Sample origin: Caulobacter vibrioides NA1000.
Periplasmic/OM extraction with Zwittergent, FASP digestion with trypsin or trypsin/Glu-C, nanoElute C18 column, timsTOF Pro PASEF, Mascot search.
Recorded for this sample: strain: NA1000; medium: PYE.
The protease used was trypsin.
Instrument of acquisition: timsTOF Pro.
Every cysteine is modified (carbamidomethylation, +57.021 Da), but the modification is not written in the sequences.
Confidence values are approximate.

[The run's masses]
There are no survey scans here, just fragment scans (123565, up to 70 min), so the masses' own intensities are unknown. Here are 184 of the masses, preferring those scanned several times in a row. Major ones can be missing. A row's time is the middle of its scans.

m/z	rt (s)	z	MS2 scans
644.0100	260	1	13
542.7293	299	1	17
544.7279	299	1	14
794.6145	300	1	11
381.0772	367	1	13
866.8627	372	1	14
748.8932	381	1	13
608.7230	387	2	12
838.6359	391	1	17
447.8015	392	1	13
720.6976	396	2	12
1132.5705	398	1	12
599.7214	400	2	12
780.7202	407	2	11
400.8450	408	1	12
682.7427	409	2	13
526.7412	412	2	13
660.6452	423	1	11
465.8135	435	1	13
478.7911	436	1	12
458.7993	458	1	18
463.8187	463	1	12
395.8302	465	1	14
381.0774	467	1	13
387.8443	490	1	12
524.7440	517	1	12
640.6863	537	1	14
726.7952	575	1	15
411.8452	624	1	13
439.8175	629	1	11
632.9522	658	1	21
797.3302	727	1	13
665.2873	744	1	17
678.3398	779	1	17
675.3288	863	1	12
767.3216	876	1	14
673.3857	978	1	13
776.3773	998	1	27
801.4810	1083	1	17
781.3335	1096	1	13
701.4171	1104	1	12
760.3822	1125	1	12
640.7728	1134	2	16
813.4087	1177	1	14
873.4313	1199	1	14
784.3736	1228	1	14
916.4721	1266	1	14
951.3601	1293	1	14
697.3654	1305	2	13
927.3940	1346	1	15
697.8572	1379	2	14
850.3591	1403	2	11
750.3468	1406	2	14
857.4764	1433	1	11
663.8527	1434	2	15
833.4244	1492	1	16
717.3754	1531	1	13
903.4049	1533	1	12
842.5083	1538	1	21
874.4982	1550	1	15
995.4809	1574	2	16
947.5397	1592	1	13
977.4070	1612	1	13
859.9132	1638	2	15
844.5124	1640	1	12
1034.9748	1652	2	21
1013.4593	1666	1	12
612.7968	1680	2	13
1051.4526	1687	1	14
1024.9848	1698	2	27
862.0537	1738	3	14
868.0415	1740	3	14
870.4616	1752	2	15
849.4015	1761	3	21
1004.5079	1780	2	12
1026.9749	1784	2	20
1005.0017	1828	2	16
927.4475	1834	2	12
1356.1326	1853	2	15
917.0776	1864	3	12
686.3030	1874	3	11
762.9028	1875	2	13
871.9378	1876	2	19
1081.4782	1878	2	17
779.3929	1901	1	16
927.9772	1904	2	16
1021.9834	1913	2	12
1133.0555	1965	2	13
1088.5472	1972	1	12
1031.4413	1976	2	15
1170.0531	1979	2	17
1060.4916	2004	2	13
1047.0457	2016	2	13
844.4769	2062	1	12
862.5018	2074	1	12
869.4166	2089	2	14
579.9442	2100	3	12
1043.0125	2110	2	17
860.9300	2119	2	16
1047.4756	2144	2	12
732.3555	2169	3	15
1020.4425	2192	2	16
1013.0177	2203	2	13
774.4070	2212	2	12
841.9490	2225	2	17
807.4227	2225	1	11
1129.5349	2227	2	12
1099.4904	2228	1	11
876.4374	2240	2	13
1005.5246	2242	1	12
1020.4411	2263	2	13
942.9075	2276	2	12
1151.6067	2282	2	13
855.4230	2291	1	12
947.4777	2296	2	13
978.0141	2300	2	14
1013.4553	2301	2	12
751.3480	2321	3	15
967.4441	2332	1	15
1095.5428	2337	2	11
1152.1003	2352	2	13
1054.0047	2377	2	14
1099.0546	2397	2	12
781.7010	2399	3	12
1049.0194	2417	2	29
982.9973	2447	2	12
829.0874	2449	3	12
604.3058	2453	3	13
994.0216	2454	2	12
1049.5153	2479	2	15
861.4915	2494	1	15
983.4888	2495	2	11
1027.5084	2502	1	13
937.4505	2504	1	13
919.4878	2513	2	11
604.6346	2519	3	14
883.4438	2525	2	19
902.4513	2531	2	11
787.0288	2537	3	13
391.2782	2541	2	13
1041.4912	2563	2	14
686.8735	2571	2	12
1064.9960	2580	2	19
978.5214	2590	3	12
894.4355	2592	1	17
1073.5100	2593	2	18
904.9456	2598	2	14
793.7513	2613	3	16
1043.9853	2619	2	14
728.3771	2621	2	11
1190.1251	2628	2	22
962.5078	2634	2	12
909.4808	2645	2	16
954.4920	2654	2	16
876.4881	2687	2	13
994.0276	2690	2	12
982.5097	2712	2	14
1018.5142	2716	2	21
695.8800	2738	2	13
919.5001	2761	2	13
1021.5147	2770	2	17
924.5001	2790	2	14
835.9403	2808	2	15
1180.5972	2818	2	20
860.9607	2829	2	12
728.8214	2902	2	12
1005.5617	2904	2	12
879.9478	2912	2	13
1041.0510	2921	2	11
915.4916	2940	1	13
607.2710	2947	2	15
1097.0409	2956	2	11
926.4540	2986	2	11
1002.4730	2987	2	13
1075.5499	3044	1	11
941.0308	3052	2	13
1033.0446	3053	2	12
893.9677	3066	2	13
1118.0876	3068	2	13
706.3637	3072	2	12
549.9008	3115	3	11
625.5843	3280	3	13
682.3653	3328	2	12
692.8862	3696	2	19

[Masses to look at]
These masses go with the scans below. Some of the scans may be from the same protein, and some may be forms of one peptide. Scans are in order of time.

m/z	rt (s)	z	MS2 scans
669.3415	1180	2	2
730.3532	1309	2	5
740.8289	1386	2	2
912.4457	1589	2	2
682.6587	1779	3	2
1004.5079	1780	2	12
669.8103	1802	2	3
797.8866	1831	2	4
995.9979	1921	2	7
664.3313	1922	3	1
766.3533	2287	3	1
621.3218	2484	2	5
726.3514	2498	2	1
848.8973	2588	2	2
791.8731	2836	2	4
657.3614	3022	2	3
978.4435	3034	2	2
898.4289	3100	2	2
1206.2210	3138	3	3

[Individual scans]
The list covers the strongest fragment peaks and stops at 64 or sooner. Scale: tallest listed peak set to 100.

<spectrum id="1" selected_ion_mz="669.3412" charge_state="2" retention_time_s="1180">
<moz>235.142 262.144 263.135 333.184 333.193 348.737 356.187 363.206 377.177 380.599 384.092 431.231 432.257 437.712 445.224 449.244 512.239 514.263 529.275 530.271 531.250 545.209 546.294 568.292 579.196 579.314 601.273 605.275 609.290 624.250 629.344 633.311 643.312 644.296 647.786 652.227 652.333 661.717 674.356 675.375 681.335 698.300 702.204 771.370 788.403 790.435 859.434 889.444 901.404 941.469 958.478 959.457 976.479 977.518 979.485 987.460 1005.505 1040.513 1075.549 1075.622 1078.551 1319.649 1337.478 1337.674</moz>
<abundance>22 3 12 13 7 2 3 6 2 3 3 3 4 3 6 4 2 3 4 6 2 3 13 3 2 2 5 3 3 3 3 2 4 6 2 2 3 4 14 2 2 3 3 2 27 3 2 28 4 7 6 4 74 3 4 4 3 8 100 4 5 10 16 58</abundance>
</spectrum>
Proposed peptides:
- YVVSTNQNVASR, firm
Source protein: TonB-dependent receptor (CCNA_02910, A0A0H3CBS1)
Ion assignments: a_2 = 235.14, b_2 = 263.14, y_3 = 333.18, b_4-H2O = 431.23, y_4 = 432.26, y_8 2+ = 445.22, b_4 = 449.24, y_5-NH3 = 529.28, y_5 = 546.29, y_6 = 674.36, y_7-NH3 = 771.37, y_7 = 788.40, y_8 = 889.44, y_9-H2O = 958.48, y_9-NH3 = 959.46, y_9 = 976.48, b_9 = 1005.51, y_10 = 1075.55, precursor = 1337.67

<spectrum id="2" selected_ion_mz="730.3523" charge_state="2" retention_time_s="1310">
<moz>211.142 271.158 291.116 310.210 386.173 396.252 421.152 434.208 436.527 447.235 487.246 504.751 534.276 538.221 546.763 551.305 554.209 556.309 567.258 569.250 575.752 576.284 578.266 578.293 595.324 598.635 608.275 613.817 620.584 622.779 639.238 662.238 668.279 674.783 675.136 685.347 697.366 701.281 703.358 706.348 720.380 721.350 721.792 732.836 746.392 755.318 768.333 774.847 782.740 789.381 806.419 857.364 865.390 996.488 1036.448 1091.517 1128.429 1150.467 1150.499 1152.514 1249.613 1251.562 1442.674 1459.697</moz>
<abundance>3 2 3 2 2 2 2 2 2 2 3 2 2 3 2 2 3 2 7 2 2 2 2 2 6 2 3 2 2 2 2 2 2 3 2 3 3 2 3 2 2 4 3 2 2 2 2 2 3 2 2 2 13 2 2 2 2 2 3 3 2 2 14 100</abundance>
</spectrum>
Proposed peptides:
- PLVNGNPNSPYCK, firm
Source protein: TonB-dependent receptor (CCNA_02910, A0A0H3CBS1)
Ion assignments: b_2 = 211.14, b_3 = 310.21, y_4 = 567.26, y_10 2+ = 575.75, b_6-NH3 = 578.29, b_6 = 595.32, precursor-H2O 2+ = 721.35, y_6 = 768.33, b_8-NH3 = 789.38, b_8 = 806.42, y_7 = 865.39, y_9 = 1036.45, y_10 = 1150.50, precursor = 1459.70

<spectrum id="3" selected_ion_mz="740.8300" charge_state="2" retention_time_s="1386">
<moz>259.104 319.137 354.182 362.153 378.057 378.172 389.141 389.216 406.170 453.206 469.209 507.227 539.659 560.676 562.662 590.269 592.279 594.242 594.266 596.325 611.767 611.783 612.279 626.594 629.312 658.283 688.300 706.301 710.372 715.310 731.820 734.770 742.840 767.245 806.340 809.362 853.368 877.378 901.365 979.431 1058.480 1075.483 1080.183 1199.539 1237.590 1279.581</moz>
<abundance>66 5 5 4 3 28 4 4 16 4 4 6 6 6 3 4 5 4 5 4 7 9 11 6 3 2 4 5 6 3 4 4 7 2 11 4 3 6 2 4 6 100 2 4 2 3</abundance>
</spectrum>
Proposed peptides:
- SNGFPTATDPCSAR, fair
Source protein: TonB-dependent receptor (CCNA_02910, A0A0H3CBS1), if the peptide is right
Ion assignments: b_3 = 259.10, int. NGF = 319.14, b_4-NH3 = 389.14, b_4 = 406.17, y_5 = 590.27, y_11 2+ = 611.78, y_11 2+ iso1 = 612.28, b_7-NH3 = 658.28, y_13-H2O 2+ = 688.30, precursor-H2O 2+ = 731.82, y_7 = 806.34, y_8 = 877.38, y_10 = 1075.48, y_12 = 1279.58

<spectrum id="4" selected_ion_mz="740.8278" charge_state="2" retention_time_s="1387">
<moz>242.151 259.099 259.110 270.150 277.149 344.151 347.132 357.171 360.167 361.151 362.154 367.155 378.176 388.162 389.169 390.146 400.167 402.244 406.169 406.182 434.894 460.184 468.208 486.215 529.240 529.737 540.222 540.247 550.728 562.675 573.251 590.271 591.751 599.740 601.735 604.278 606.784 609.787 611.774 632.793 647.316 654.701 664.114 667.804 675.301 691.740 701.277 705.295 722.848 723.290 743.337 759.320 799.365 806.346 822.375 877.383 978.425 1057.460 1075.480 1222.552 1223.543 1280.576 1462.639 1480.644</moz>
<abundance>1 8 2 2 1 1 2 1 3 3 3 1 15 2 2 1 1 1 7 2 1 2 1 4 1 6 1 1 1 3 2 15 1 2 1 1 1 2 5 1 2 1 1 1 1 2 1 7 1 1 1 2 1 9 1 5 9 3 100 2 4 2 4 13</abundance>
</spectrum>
Proposed peptides:
- SNGFPTATDPCSAR, firm
Source protein: TonB-dependent receptor (CCNA_02910, A0A0H3CBS1)
Ion assignments: b_3 = 259.10, a_4 = 378.18, b_4-H2O = 388.16, b_4 = 406.17, int. PTATD = 486.22, y_10-H2O 2+ = 529.24, y_10-NH3 2+ = 529.74, y_5-NH3 = 573.25, y_5 = 590.27, b_6 = 604.28, y_11 2+ = 611.77, a_7 = 647.32, b_7 = 675.30, y_6 = 705.30, b_8-NH3 = 759.32, y_7 = 806.35, y_8 = 877.38, y_9 = 978.43, y_10-H2O = 1057.46, y_10 = 1075.48, y_11 = 1222.55, precursor = 1480.64

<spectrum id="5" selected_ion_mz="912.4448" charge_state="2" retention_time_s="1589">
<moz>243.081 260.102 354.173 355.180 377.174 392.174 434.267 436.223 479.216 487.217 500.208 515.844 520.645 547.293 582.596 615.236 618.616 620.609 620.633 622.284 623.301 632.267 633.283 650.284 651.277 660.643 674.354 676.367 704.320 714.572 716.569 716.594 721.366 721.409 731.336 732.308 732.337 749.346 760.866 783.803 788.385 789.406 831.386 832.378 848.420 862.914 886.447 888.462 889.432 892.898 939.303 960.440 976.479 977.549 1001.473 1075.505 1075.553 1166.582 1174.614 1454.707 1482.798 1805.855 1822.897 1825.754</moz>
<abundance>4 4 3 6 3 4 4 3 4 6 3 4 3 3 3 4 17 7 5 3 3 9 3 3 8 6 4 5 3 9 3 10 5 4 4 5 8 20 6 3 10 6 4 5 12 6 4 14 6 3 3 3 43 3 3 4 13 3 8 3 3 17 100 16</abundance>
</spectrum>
Relative to scan 1, this peptide measures about 486.21 Da heavier. The peaks in common include that scan's y_6, y_7, y_8, y_9 and y_10. Moved by the same mass: scan 1's b_2 to 749.35 (b_7 here).
Proposed peptides:
- NGSIDYVVSTNQNVASR, good
Source protein: TonB-dependent receptor (CCNA_02910, A0A0H3CBS1)
Ion assignments: b_4-H2O = 354.17, y_8-H2O 2+ = 436.22, int. SIDY = 479.22, b_5 = 487.22, a_6 = 622.28, b_6-H2O = 632.27, b_6 = 650.28, y_6 = 674.35, b_7-H2O = 731.34, b_7-NH3 = 732.31, b_7 = 749.35, y_7 = 788.39, b_8-NH3 = 831.39, b_8 = 848.42, y_8 = 889.43, y_9 = 976.48, y_10 = 1075.55, y_11 = 1174.61

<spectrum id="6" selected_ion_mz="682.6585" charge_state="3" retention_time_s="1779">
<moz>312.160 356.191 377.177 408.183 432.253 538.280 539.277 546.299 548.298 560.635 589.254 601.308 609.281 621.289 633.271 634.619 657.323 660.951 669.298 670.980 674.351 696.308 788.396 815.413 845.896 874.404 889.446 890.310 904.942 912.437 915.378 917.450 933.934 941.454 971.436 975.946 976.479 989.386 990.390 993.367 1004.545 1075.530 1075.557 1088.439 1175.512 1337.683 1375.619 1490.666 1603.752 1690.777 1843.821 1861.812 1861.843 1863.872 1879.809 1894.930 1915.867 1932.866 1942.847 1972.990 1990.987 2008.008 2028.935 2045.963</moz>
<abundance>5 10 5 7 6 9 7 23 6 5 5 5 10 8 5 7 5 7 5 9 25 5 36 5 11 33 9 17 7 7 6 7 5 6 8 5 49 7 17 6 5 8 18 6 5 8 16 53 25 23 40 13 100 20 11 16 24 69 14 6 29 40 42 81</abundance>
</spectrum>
Against scan 5, this peptide measures about 222.08 Da heavier. Recurring here: that scan's y_6, y_7, y_8, y_9 and y_10. Shifted by that mass: scan 5's b_7 to 971.44 (b_9 here).
Proposed peptides:
- LANGSIDYVVSTNQNVASR with a potassium ion in place of a proton (+37.956 Da) (unlocalised), good
Source protein: TonB-dependent receptor (CCNA_02910, A0A0H3CBS1)
Ion assignments: b_4 = 356.19, y_4 = 432.25, y_10 2+ = 538.28, b_6-NH3 = 539.28, y_5 = 546.30, y_17 3+ = 621.29, y_6-NH3 = 657.32, y_6 = 674.35, y_7 = 788.40, y_15 2+ = 845.90, y_16 2+ = 874.40, y_8 = 889.45, b_9 = 971.44, y_9 = 976.48, y_10 = 1075.56, y_12 = 1337.68, y_13 = 1490.67, y_14 = 1603.75, y_15 = 1690.78, y_17-H2O = 1843.82, y_17 = 1861.84, y_18-NH3 = 1915.87, y_18 = 1932.87, precursor = 2045.96

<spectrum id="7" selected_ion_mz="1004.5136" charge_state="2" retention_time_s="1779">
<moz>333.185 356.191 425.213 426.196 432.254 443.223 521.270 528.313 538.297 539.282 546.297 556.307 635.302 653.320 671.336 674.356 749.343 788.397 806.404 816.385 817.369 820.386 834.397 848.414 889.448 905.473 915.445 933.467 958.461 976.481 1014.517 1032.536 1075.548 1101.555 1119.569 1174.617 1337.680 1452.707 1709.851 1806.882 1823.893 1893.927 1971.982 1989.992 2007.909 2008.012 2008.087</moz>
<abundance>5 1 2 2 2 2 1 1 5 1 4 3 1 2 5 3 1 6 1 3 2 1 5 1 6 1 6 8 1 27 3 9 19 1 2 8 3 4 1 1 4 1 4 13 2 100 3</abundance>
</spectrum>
Against scan 6, the neutral mass is about 37.94 Da lighter. Recurring here: scan 6's y_4, y_5, y_6, y_7, y_8, y_9, y_10 and y_12. Moved by the same mass: scan 6's y_13 to 1452.71, y_17 to 1823.89.
Proposed peptides:
- LANGSIDYVVSTNQNVASR, firm
Source protein: TonB-dependent receptor (CCNA_02910, A0A0H3CBS1)
Ion assignments: y_3 = 333.19, b_4 = 356.19, b_5-H2O = 425.21, b_5-NH3 = 426.20, y_4 = 432.25, b_5 = 443.22, a_6 = 528.31, b_6-H2O = 538.30, b_6-NH3 = 539.28, y_5 = 546.30, b_6 = 556.31, b_7-H2O = 653.32, b_7 = 671.34, y_6 = 674.36, y_7 = 788.40, a_8 = 806.40, b_8-H2O = 816.39, b_8-NH3 = 817.37, b_8 = 834.40, y_8 = 889.45, a_9 = 905.47, b_9 = 933.47, y_9-H2O = 958.46, y_9 = 976.48, b_10-H2O = 1014.52, b_10 = 1032.54, y_10 = 1075.55, b_11-H2O = 1101.56, b_11 = 1119.57, y_11 = 1174.62, y_12 = 1337.68, y_13 = 1452.71, y_16 = 1709.85, y_17 = 1823.89, precursor = 2008.01

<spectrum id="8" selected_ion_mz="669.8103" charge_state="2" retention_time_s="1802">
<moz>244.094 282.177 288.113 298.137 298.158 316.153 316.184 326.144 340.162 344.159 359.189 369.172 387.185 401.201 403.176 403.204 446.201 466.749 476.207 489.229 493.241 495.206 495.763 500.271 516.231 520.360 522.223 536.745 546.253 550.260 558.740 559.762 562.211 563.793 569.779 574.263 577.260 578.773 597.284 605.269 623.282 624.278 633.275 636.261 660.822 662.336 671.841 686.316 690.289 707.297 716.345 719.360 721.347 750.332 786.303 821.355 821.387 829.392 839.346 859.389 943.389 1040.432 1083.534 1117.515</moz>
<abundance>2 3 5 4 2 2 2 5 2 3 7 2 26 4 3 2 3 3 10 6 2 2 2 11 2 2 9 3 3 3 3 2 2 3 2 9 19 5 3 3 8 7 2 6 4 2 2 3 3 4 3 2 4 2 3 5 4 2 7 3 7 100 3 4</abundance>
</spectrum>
Proposed peptides:
- VTDAIDTFGGGTAN, good
Source protein: TonB-dependent receptor (CCNA_02910, A0A0H3CBS1)
Ion assignments: b_3-H2O = 298.14, b_3 = 316.15, y_4-H2O = 344.16, b_4-H2O = 369.17, b_4 = 387.19, int. TDAI = 401.20, y_6 = 476.21, b_5 = 500.27, b_6-H2O = 597.28, y_7-H2O = 605.27, y_7 = 623.28, y_8-NH3 = 707.30, b_7 = 716.35, y_9-H2O = 821.36, y_9 = 839.35, b_12-H2O = 1117.52

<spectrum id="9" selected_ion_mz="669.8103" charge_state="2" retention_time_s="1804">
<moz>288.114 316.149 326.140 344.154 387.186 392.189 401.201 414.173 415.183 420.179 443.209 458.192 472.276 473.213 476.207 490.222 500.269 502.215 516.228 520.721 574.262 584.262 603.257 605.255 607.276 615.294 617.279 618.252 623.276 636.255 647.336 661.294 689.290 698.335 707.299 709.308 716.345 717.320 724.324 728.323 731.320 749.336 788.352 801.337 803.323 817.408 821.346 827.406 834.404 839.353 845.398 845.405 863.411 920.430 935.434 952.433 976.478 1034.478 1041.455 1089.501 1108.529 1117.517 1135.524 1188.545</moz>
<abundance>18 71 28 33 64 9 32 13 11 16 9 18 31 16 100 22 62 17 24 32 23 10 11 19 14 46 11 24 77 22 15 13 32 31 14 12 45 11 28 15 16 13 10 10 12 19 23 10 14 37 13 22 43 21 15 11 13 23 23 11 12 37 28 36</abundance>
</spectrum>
The same precursor as scan 8 and at about the same time. The peaks in common include that scan's b_3, b_4, b_5, b_7, y_6, y_7 and y_9.
Proposed peptides:
- VTDAIDTFGGGTAN, firm
Source protein: TonB-dependent receptor (CCNA_02910, A0A0H3CBS1)
Ion assignments: y_3-NH3 = 288.11, b_3 = 316.15, y_4-H2O = 344.15, b_4 = 387.19, int. TDAI = 401.20, int. DAID = 415.18, y_6-H2O = 458.19, a_5 = 472.28, y_6 = 476.21, b_5 = 500.27, b_6 = 615.29, y_7 = 623.28, precursor-NH3 2+ = 661.29, b_7-H2O = 698.34, y_8-NH3 = 707.30, b_7 = 716.35, y_8 = 724.32, y_9-H2O = 821.35, y_9 = 839.35, b_8-H2O = 845.41, b_8 = 863.41, b_9 = 920.43, y_10 = 952.43, b_11 = 1034.48, b_12-H2O = 1117.52, b_12 = 1135.52, b_13-H2O = 1188.55

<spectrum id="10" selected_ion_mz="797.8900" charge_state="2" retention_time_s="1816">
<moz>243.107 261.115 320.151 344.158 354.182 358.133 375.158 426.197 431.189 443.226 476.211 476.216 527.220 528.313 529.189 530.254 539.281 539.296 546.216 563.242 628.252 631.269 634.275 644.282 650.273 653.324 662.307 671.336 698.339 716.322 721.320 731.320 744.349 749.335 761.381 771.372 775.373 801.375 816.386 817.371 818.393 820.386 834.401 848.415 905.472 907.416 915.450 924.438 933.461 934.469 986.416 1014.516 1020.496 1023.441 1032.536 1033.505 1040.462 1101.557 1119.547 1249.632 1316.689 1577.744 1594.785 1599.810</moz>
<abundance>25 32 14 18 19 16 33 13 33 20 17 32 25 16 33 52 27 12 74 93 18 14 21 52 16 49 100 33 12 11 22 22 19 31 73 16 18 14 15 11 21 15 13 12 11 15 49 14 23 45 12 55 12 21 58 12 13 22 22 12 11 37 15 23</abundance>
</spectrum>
Relative to scan 7, the neutral mass is about 413.25 Da lighter. Recurring here: that scan's b_5, b_7, b_8, b_9, b_10 and b_11. Moved by the same mass: scan 7's y_6 to 261.12 (y_2 here), y_7 to 375.16 (y_3 here), y_8 to 476.21 (y_4 here), y_9 to 563.24 (y_5 here), y_10 to 662.31 (y_6 here).
Proposed peptides:
- LANGSIDYVVSTNQN, firm
Source protein: TonB-dependent receptor (CCNA_02910, A0A0H3CBS1)
Ion assignments: y_2-H2O = 243.11, y_2 = 261.12, int. TNQ = 344.16, y_3-NH3 = 358.13, y_3 = 375.16, b_5-NH3 = 426.20, int. STNQ = 431.19, b_5 = 443.23, y_4 = 476.21, b_6-NH3 = 539.28, y_5-NH3 = 546.22, y_5 = 563.24, b_7-H2O = 653.32, y_6 = 662.31, b_7 = 671.34, y_7-NH3 = 744.35, y_7 = 761.38, b_8-H2O = 816.39, b_8-NH3 = 817.37, b_8 = 834.40, a_9 = 905.47, y_8-NH3 = 907.42, b_9-H2O = 915.45, y_8 = 924.44, b_9 = 933.46, b_10-H2O = 1014.52, b_10 = 1032.54, b_11-H2O = 1101.56, b_11 = 1119.55

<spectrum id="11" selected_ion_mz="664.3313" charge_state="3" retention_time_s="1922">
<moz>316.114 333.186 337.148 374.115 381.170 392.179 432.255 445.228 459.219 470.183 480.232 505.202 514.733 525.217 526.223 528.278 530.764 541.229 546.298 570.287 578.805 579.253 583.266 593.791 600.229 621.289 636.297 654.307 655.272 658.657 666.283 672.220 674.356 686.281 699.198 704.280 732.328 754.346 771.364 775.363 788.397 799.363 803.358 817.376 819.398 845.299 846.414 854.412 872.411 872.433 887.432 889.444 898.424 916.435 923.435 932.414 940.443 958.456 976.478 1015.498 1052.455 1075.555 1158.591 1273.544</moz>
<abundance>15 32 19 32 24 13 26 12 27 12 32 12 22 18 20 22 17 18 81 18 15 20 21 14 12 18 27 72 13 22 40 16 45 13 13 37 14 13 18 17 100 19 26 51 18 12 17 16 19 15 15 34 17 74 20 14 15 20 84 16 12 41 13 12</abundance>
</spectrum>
Relative to scan 7, the neutral mass is about 17.04 Da lighter. Recurring here: scan 7's y_3, y_4, y_5, y_6, y_7, y_8, y_9 and y_10. Moved by the same mass: scan 7's b_7 to 654.31, b_9 to 916.44, b_10 to 1015.50.
Proposed peptides:
- LAN[-17.0265]GSIDYVVSTNQNVASR, fair
Source protein: TonB-dependent receptor (CCNA_02910, A0A0H3CBS1), if the peptide is right
Ion assignments: y_3 = 333.19, int. IDY = 392.18, y_4 = 432.26, y_8 2+ = 445.23, y_9-NH3 2+ = 480.23, y_5 = 546.30, y_11-H2O 2+ = 578.81, b_7-H2O = 636.30, b_7 = 654.31, precursor-NH3 3+ = 658.66, y_6 = 674.36, y_7-NH3 = 771.36, y_7 = 788.40, b_8-H2O = 799.36, b_8 = 817.38, y_16-H2O 2+ = 846.41, y_8-NH3 = 872.43, y_8 = 889.44, b_9-H2O = 898.42, b_9 = 916.44, y_9-H2O = 958.46, y_9 = 976.48, b_10 = 1015.50, y_10 = 1075.56

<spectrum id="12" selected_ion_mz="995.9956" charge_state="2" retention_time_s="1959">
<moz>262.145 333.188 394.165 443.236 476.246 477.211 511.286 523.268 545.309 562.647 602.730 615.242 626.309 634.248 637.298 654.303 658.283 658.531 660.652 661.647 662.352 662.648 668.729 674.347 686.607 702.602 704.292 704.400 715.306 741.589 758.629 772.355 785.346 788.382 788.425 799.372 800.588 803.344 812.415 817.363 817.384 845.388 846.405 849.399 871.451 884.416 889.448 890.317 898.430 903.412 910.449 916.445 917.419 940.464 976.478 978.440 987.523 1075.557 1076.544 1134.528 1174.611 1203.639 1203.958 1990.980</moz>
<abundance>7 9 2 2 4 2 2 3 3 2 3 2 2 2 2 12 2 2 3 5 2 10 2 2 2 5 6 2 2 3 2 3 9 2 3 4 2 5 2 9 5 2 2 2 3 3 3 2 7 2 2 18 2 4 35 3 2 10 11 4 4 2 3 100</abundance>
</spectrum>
Proposed peptides:
- LAN[-17.0265]GSIDYVVSTNQNVASR, speculative
Source protein: TonB-dependent receptor (CCNA_02910, A0A0H3CBS1), if the peptide is right
Ion assignments: y_3 = 333.19, a_7 = 626.31, b_7 = 654.30, y_6 = 674.35, b_8-H2O = 799.37, b_8 = 817.36, y_16-H2O 2+ = 846.41, y_8-H2O = 871.45, y_8 = 889.45, b_9-H2O = 898.43, b_9 = 916.45, y_9 = 976.48, y_10 = 1075.56, y_11 = 1174.61, precursor = 1990.98

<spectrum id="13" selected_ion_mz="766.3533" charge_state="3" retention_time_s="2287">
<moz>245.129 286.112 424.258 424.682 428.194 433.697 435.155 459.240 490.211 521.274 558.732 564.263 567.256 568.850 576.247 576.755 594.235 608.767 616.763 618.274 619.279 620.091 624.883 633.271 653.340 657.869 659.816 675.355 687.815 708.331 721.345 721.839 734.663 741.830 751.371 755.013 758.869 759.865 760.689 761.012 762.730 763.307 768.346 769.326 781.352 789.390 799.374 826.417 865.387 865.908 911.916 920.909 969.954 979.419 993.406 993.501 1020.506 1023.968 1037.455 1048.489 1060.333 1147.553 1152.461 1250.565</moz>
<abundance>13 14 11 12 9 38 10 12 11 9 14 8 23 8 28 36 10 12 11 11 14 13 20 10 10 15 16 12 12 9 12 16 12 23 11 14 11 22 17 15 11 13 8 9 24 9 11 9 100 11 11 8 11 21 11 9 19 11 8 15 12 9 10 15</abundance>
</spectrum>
Relative to scan 2, the neutral mass is about 837.35 Da heavier. The peaks in common include scan 2's y_4, y_6 and y_7. Shifted by that mass: that scan's b_2 to 1048.49 (b_9 here), b_3 to 1147.55 (b_10 here).
Proposed peptides:
- LMNVCYGPLVNGNPNSPYCK, firm
Source protein: TonB-dependent receptor (CCNA_02910, A0A0H3CBS1)
Ion assignments: b_2 = 245.13, int. NGN = 286.11, int. PLVN = 424.26, y_7-NH3 2+ = 424.68, y_8 2+ = 490.21, y_4 = 567.26, y_11-NH3 2+ = 616.76, b_5 = 618.27, y_13-H2O 2+ = 721.35, y_13-NH3 2+ = 721.84, y_14 2+ = 758.87, precursor-NH3 3+ = 760.69, y_6 = 768.35, b_6 = 781.35, y_7 = 865.39, y_16-NH3 2+ = 911.92, y_17 2+ = 969.95, y_8 = 979.42, b_9 = 1048.49, b_10 = 1147.55

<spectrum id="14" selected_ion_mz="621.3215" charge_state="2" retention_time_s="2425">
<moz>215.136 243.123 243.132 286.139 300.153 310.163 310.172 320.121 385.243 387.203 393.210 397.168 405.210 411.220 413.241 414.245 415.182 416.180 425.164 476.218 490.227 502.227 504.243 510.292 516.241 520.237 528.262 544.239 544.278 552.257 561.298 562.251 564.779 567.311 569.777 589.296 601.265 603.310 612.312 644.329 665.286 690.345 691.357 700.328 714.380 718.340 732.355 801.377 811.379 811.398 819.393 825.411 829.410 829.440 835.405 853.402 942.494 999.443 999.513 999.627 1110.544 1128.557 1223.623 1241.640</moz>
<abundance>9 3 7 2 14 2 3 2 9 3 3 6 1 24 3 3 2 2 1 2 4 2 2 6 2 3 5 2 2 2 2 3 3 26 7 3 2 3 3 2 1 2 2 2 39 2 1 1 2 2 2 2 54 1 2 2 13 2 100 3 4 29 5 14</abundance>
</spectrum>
Proposed peptides:
- LEGLDFGVTYK, firm
Source protein: TonB-dependent receptor (CCNA_02910, A0A0H3CBS1)
Ion assignments: a_2 = 215.14, b_2 = 243.13, int. GLD = 286.14, b_3 = 300.15, y_2 = 310.17, int. DFG = 320.12, a_4 = 385.24, y_3-H2O = 393.21, int. FGVT = 405.21, y_3 = 411.22, b_4 = 413.24, int. EGLD = 415.18, y_4 = 510.29, b_5 = 528.26, y_10 2+ = 564.78, y_5 = 567.31, precursor-H2O 2+ = 612.31, y_6 = 714.38, b_7 = 732.36, y_7-H2O = 811.40, y_7 = 829.41, y_8 = 942.49, y_9 = 999.51, y_10-H2O = 1110.54, y_10 = 1128.56, precursor = 1241.64

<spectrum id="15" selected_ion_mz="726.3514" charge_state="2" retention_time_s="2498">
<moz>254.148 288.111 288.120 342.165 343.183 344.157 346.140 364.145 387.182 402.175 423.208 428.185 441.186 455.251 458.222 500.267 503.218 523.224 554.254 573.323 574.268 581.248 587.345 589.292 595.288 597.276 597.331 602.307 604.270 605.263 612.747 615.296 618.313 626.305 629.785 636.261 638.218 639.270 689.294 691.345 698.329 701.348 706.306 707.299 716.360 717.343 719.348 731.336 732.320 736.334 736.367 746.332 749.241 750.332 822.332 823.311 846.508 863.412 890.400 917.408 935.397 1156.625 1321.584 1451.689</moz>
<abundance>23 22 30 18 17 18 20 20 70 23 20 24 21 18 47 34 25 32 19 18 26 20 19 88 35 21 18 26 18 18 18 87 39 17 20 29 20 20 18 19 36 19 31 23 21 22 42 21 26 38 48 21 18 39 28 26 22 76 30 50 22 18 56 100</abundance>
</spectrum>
Against scan 8, the neutral mass is about 113.08 Da heavier. The peaks in common include that scan's b_4, b_5 and b_7. Shifted by that mass: that scan's y_6 to 589.29 (y_7 here), y_7 to 736.37 (y_8 here).
Proposed peptides:
- VTDAIDTFGGGTANL, fair
Source protein: TonB-dependent receptor (CCNA_02910, A0A0H3CBS1), if the peptide is right
Ion assignments: int. TDA = 288.12, int. GTAN = 344.16, b_4 = 387.18, y_5-NH3 = 458.22, b_5 = 500.27, y_7 = 589.29, b_6-H2O = 597.28, b_6 = 615.30, b_7-H2O = 698.33, b_7 = 716.36, precursor-H2O 2+ = 717.34, y_8-NH3 = 719.35, y_8 = 736.37, b_8 = 863.41, y_10-NH3 = 935.40, precursor = 1451.69

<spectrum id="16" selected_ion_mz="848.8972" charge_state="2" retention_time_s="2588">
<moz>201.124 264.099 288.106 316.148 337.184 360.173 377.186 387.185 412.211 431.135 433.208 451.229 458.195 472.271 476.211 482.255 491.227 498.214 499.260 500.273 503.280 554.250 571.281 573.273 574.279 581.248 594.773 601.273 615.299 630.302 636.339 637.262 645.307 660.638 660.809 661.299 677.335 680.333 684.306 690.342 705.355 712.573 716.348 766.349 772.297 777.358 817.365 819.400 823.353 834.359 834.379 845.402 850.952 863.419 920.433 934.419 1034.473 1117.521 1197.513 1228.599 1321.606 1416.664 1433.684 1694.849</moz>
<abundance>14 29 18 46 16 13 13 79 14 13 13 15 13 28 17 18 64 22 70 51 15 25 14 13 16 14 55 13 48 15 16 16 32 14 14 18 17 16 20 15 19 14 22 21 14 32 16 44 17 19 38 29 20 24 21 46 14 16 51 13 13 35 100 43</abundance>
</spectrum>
Against scan 8, the neutral mass is about 358.17 Da heavier. The peaks in common include that scan's b_3, b_4, b_5 and b_7. Shifted by that mass: scan 8's y_6 to 834.38 (y_9 here), y_9 to 1197.51 (y_12 here).
Proposed peptides:
- VTDAIDTFGGGTANLMN, firm
Source protein: TonB-dependent receptor (CCNA_02910, A0A0H3CBS1)
Ion assignments: b_2 = 201.12, y_2 = 264.10, b_3 = 316.15, y_3 = 377.19, b_4 = 387.19, b_5-H2O = 482.26, y_4 = 491.23, b_5 = 500.27, b_6 = 615.30, y_6-H2O = 645.31, b_7 = 716.35, y_8 = 777.36, y_9-NH3 = 817.37, y_9 = 834.38, b_8-H2O = 845.40, b_8 = 863.42, b_9 = 920.43, b_11 = 1034.47, b_12-H2O = 1117.52, y_12 = 1197.51, b_15-NH3 = 1416.66, b_15 = 1433.68

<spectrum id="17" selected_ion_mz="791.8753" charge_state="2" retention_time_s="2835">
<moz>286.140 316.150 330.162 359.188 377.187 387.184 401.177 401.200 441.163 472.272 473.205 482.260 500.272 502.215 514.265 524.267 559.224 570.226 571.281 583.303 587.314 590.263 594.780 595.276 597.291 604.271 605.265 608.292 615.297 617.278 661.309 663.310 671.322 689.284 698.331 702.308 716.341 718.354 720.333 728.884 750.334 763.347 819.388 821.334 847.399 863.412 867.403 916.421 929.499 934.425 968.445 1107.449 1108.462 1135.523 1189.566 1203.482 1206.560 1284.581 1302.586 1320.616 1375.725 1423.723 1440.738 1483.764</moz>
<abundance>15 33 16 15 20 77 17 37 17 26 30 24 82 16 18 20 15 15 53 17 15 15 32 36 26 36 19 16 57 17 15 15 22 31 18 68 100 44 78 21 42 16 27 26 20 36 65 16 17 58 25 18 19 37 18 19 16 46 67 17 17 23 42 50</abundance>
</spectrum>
Against scan 16, this peptide measures about 114.04 Da lighter. Recurring here: that scan's b_3, b_4, b_5, b_6, b_7 and b_8. Moved by the same mass: that scan's y_4 to 377.19 (y_3 here), y_8 to 663.31 (y_7 here), y_9 to 720.33 (y_8 here).
Proposed peptides:
- VTDAIDTFGGGTANLM, firm
Source protein: TonB-dependent receptor (CCNA_02910, A0A0H3CBS1)
Ion assignments: b_3 = 316.15, int. IDT = 330.16, y_3 = 377.19, b_4 = 387.18, int. TDAI = 401.20, a_5 = 472.27, b_5-H2O = 482.26, b_5 = 500.27, b_6-H2O = 597.29, b_6 = 615.30, y_7 = 663.31, b_7-H2O = 698.33, b_7 = 716.34, y_8 = 720.33, b_8 = 863.41, y_9 = 867.40, y_10 = 968.45, b_12 = 1135.52, b_13 = 1206.56, b_14-H2O = 1302.59, b_14 = 1320.62

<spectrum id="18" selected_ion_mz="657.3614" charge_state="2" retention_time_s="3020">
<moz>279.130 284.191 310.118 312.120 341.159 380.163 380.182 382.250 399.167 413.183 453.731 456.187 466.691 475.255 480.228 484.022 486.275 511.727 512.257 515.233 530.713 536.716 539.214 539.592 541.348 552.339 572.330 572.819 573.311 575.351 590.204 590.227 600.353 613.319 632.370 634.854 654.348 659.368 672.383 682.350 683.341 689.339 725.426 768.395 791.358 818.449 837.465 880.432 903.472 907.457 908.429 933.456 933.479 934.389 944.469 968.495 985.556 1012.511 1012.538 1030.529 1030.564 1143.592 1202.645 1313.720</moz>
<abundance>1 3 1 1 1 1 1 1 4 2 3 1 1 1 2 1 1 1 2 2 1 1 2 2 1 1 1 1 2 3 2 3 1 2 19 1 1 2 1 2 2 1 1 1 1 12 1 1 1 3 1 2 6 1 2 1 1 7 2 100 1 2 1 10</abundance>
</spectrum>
Proposed peptides:
- LGLPDWGTLSVR, good
Source protein: TonB-dependent receptor (CCNA_02910, A0A0H3CBS1)
Ion assignments: int. PDW = 399.17, int. PDWG = 456.19, y_5 = 575.35, y_6 = 632.37, b_6 = 682.35, y_7 = 818.45, y_8 = 933.48, y_9-H2O = 1012.51, y_9 = 1030.53, precursor = 1313.72

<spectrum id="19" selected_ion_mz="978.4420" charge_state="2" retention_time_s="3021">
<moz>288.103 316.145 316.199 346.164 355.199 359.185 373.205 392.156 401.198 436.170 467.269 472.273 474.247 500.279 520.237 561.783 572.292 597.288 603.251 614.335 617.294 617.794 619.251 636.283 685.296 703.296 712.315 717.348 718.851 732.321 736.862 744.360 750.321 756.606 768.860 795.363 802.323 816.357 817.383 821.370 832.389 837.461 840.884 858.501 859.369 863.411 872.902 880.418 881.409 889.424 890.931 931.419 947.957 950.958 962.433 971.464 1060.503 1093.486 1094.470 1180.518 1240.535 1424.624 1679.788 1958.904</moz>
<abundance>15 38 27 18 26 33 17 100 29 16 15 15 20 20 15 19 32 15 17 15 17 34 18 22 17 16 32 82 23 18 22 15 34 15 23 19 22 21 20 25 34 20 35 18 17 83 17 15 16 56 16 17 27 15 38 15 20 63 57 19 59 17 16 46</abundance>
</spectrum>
Relative to scan 16, the neutral mass is about 259.09 Da heavier. The peaks in common include scan 16's b_3, b_5 and b_8. Shifted by that mass: scan 16's y_3 to 636.28 (y_5 here), y_4 to 750.32 (y_6 here), y_9 to 1093.49 (y_11 here).
Proposed peptides:
- VTDAIDTFGGGTANLMNVC, good
Source protein: TonB-dependent receptor (CCNA_02910, A0A0H3CBS1)
Ion assignments: b_3 = 316.15, y_3 = 392.16, int. TDAI = 401.20, a_5 = 472.27, b_5 = 500.28, b_6-H2O = 597.29, y_5-NH3 = 619.25, y_5 = 636.28, y_6 = 750.32, y_7 = 821.37, b_8 = 863.41, y_11 = 1093.49, y_12 = 1240.54

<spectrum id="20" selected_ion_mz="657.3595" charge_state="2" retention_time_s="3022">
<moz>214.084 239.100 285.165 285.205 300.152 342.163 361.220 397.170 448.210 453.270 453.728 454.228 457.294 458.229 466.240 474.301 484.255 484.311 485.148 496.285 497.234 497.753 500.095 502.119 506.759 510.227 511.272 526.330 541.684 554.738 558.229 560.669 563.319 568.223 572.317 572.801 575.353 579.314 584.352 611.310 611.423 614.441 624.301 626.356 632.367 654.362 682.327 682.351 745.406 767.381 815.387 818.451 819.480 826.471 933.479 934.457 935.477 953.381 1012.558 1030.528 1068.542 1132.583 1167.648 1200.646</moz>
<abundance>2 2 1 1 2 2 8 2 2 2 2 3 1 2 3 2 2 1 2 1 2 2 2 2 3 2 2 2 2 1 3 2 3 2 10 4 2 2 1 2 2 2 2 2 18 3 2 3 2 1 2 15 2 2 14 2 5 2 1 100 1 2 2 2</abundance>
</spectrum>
The same precursor as scan 18 and at about the same time. Shared peaks include scan 18's b_6, y_5, y_6, y_7, y_8 and y_9.
Proposed peptides:
- LGLPDWGTLSVR, firm
Source protein: TonB-dependent receptor (CCNA_02910, A0A0H3CBS1)
Ion assignments: y_3 = 361.22, y_8-H2O 2+ = 458.23, y_4 = 474.30, b_5 = 496.29, y_9-H2O 2+ = 506.76, y_10 2+ = 572.32, y_5 = 575.35, y_6 = 632.37, a_6 = 654.36, b_6 = 682.35, y_7 = 818.45, y_8 = 933.48, y_9 = 1030.53, y_11 = 1200.65

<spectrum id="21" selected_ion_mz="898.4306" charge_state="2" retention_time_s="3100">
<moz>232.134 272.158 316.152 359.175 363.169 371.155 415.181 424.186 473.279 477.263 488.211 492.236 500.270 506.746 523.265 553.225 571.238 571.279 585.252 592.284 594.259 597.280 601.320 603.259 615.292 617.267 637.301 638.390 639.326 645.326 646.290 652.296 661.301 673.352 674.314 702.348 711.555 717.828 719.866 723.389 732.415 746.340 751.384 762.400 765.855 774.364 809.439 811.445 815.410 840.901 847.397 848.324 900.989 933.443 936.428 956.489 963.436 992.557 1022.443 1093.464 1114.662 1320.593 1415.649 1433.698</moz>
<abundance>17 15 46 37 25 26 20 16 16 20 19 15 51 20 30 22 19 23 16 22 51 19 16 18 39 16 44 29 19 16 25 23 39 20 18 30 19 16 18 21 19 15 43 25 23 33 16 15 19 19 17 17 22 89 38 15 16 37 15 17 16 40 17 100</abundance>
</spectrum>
Relative to scan 16, the neutral mass is about 99.07 Da heavier. Shared peaks include scan 16's b_3, b_5, b_6 and b_15. Moved by the same mass: scan 16's y_2 to 363.17 (y_3 here), y_9 to 933.44 (y_10 here).
Proposed peptides:
- VTDAIDTFGGGTANLMNV, fair
Source protein: TonB-dependent receptor (CCNA_02910, A0A0H3CBS1), if the peptide is right
Ion assignments: b_3 = 316.15, int. NLM = 359.18, y_3 = 363.17, int. DAID = 415.18, b_5 = 500.27, b_6-H2O = 597.28, b_6 = 615.29, y_10 = 933.44, b_14 = 1320.59, b_15 = 1433.70

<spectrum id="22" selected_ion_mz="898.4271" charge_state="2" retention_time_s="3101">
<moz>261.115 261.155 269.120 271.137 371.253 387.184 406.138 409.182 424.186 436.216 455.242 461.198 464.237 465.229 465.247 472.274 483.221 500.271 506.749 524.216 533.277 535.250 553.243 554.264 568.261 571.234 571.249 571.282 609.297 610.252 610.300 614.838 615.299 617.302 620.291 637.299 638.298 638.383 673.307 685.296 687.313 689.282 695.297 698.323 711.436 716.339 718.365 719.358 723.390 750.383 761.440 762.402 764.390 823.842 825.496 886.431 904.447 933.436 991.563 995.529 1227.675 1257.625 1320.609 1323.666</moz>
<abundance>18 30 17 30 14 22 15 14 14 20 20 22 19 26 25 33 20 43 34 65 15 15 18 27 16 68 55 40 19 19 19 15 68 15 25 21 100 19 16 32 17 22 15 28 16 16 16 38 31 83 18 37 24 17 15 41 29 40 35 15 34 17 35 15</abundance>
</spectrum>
Relative to scan 16, the neutral mass is about 99.06 Da heavier. Shared peaks include scan 16's b_4, b_5, b_6 and b_7. Shifted by that mass: that scan's y_9 to 933.44 (y_10 here).
Proposed peptides:
- VTDAIDTFGGGTANLMNV, good
Source protein: TonB-dependent receptor (CCNA_02910, A0A0H3CBS1)
Ion assignments: b_4 = 387.18, a_5 = 472.27, b_5 = 500.27, b_6 = 615.30, b_7-H2O = 698.32, b_7 = 716.34, y_10 = 933.44, b_14 = 1320.61

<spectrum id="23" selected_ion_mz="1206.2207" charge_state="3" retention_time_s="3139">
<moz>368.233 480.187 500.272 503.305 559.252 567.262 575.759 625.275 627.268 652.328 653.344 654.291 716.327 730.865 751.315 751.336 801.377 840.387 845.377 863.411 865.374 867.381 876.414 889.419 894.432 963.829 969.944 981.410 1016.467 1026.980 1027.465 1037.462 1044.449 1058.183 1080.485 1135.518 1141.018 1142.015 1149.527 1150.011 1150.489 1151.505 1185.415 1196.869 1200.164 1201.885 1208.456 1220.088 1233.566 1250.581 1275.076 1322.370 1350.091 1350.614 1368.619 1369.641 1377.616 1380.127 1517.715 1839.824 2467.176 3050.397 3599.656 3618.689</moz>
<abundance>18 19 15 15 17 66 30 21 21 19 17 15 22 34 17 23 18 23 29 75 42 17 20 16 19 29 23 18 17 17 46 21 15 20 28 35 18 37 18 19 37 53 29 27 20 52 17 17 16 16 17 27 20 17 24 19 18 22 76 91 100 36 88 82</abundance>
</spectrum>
Compared with scan 13, the neutral mass is about 1319.60 Da heavier. Recurring here: that scan's y_4, y_7 and y_17 2+. Moved by the same mass: that scan's b_10 to 2467.18 (b_24 here).
Proposed peptides:
- VTDAIDTFGGGTANLMNVCYGPLVNGNPNSPYCK, good
Source protein: TonB-dependent receptor (CCNA_02910, A0A0H3CBS1)
Ion assignments: b_5 = 500.27, int. PNSPY = 559.25, y_4 = 567.26, y_10 2+ = 575.76, y_11 2+ = 625.28, y_5 = 654.29, y_6-NH3 = 751.32, y_15 2+ = 840.39, b_8 = 863.41, y_7 = 865.37, y_17 2+ = 969.94, b_11-H2O = 1016.47, y_18 2+ = 1026.98, b_12 = 1135.52, y_10 = 1150.49, y_26-H2O 2+ = 1368.62, y_26 2+ = 1377.62, y_16 = 1839.82, b_24 = 2467.18, b_30 = 3050.40

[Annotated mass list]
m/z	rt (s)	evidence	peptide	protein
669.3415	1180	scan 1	YVVSTNQNVASR	TonB-dependent receptor (A0A0H3CBS1)
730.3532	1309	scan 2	PLVNGNPNSPYCK	TonB-dependent receptor (A0A0H3CBS1)
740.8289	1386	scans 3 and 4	SNGFPTATDPCSAR	TonB-dependent receptor (A0A0H3CBS1)
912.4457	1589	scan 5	NGSIDYVVSTNQNVASR	TonB-dependent receptor (A0A0H3CBS1)
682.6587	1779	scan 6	LANGSIDYVVSTNQNVASR and a potassium ion in place of a proton (+37.956 Da), position not fixed by the fragments	TonB-dependent receptor (A0A0H3CBS1)
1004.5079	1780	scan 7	LANGSIDYVVSTNQNVASR	TonB-dependent receptor (A0A0H3CBS1)
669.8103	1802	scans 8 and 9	VTDAIDTFGGGTAN	TonB-dependent receptor (A0A0H3CBS1)
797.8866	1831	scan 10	LANGSIDYVVSTNQN	TonB-dependent receptor (A0A0H3CBS1)
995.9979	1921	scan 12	LAN[-17.0265]GSIDYVVSTNQNVASR (only a guess)	TonB-dependent receptor (A0A0H3CBS1), if the peptide is right
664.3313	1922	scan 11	LAN[-17.0265]GSIDYVVSTNQNVASR (uncertain)	TonB-dependent receptor (A0A0H3CBS1), if the peptide is right
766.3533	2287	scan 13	LMNVCYGPLVNGNPNSPYCK	TonB-dependent receptor (A0A0H3CBS1)
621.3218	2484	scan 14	LEGLDFGVTYK	TonB-dependent receptor (A0A0H3CBS1)
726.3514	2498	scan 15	VTDAIDTFGGGTANL (uncertain)	TonB-dependent receptor (A0A0H3CBS1), if the peptide is right
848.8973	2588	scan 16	VTDAIDTFGGGTANLMN	TonB-dependent receptor (A0A0H3CBS1)
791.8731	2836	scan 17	VTDAIDTFGGGTANLM	TonB-dependent receptor (A0A0H3CBS1)
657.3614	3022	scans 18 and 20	LGLPDWGTLSVR	TonB-dependent receptor (A0A0H3CBS1)
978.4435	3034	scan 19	VTDAIDTFGGGTANLMNVC	TonB-dependent receptor (A0A0H3CBS1)
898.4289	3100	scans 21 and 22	VTDAIDTFGGGTANLMNV	TonB-dependent receptor (A0A0H3CBS1)
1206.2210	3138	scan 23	VTDAIDTFGGGTANLMNVCYGPLVNGNPNSPYCK	TonB-dependent receptor (A0A0H3CBS1)

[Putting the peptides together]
- Scans 1, 2, 4, 5, 6, 7, 8, 9, 10, 13, 14, 16, 17, 18, 19, 20, 22 and 23: 15 peptides of TonB-dependent receptor (CCNA_02910, A0A0H3CBS1). These scans cover residues 663-676, 749-782, 787-805, 807-817 and 823-834 of its 979 residues. Scans 3, 11, 12, 15 and 21 may belong here too.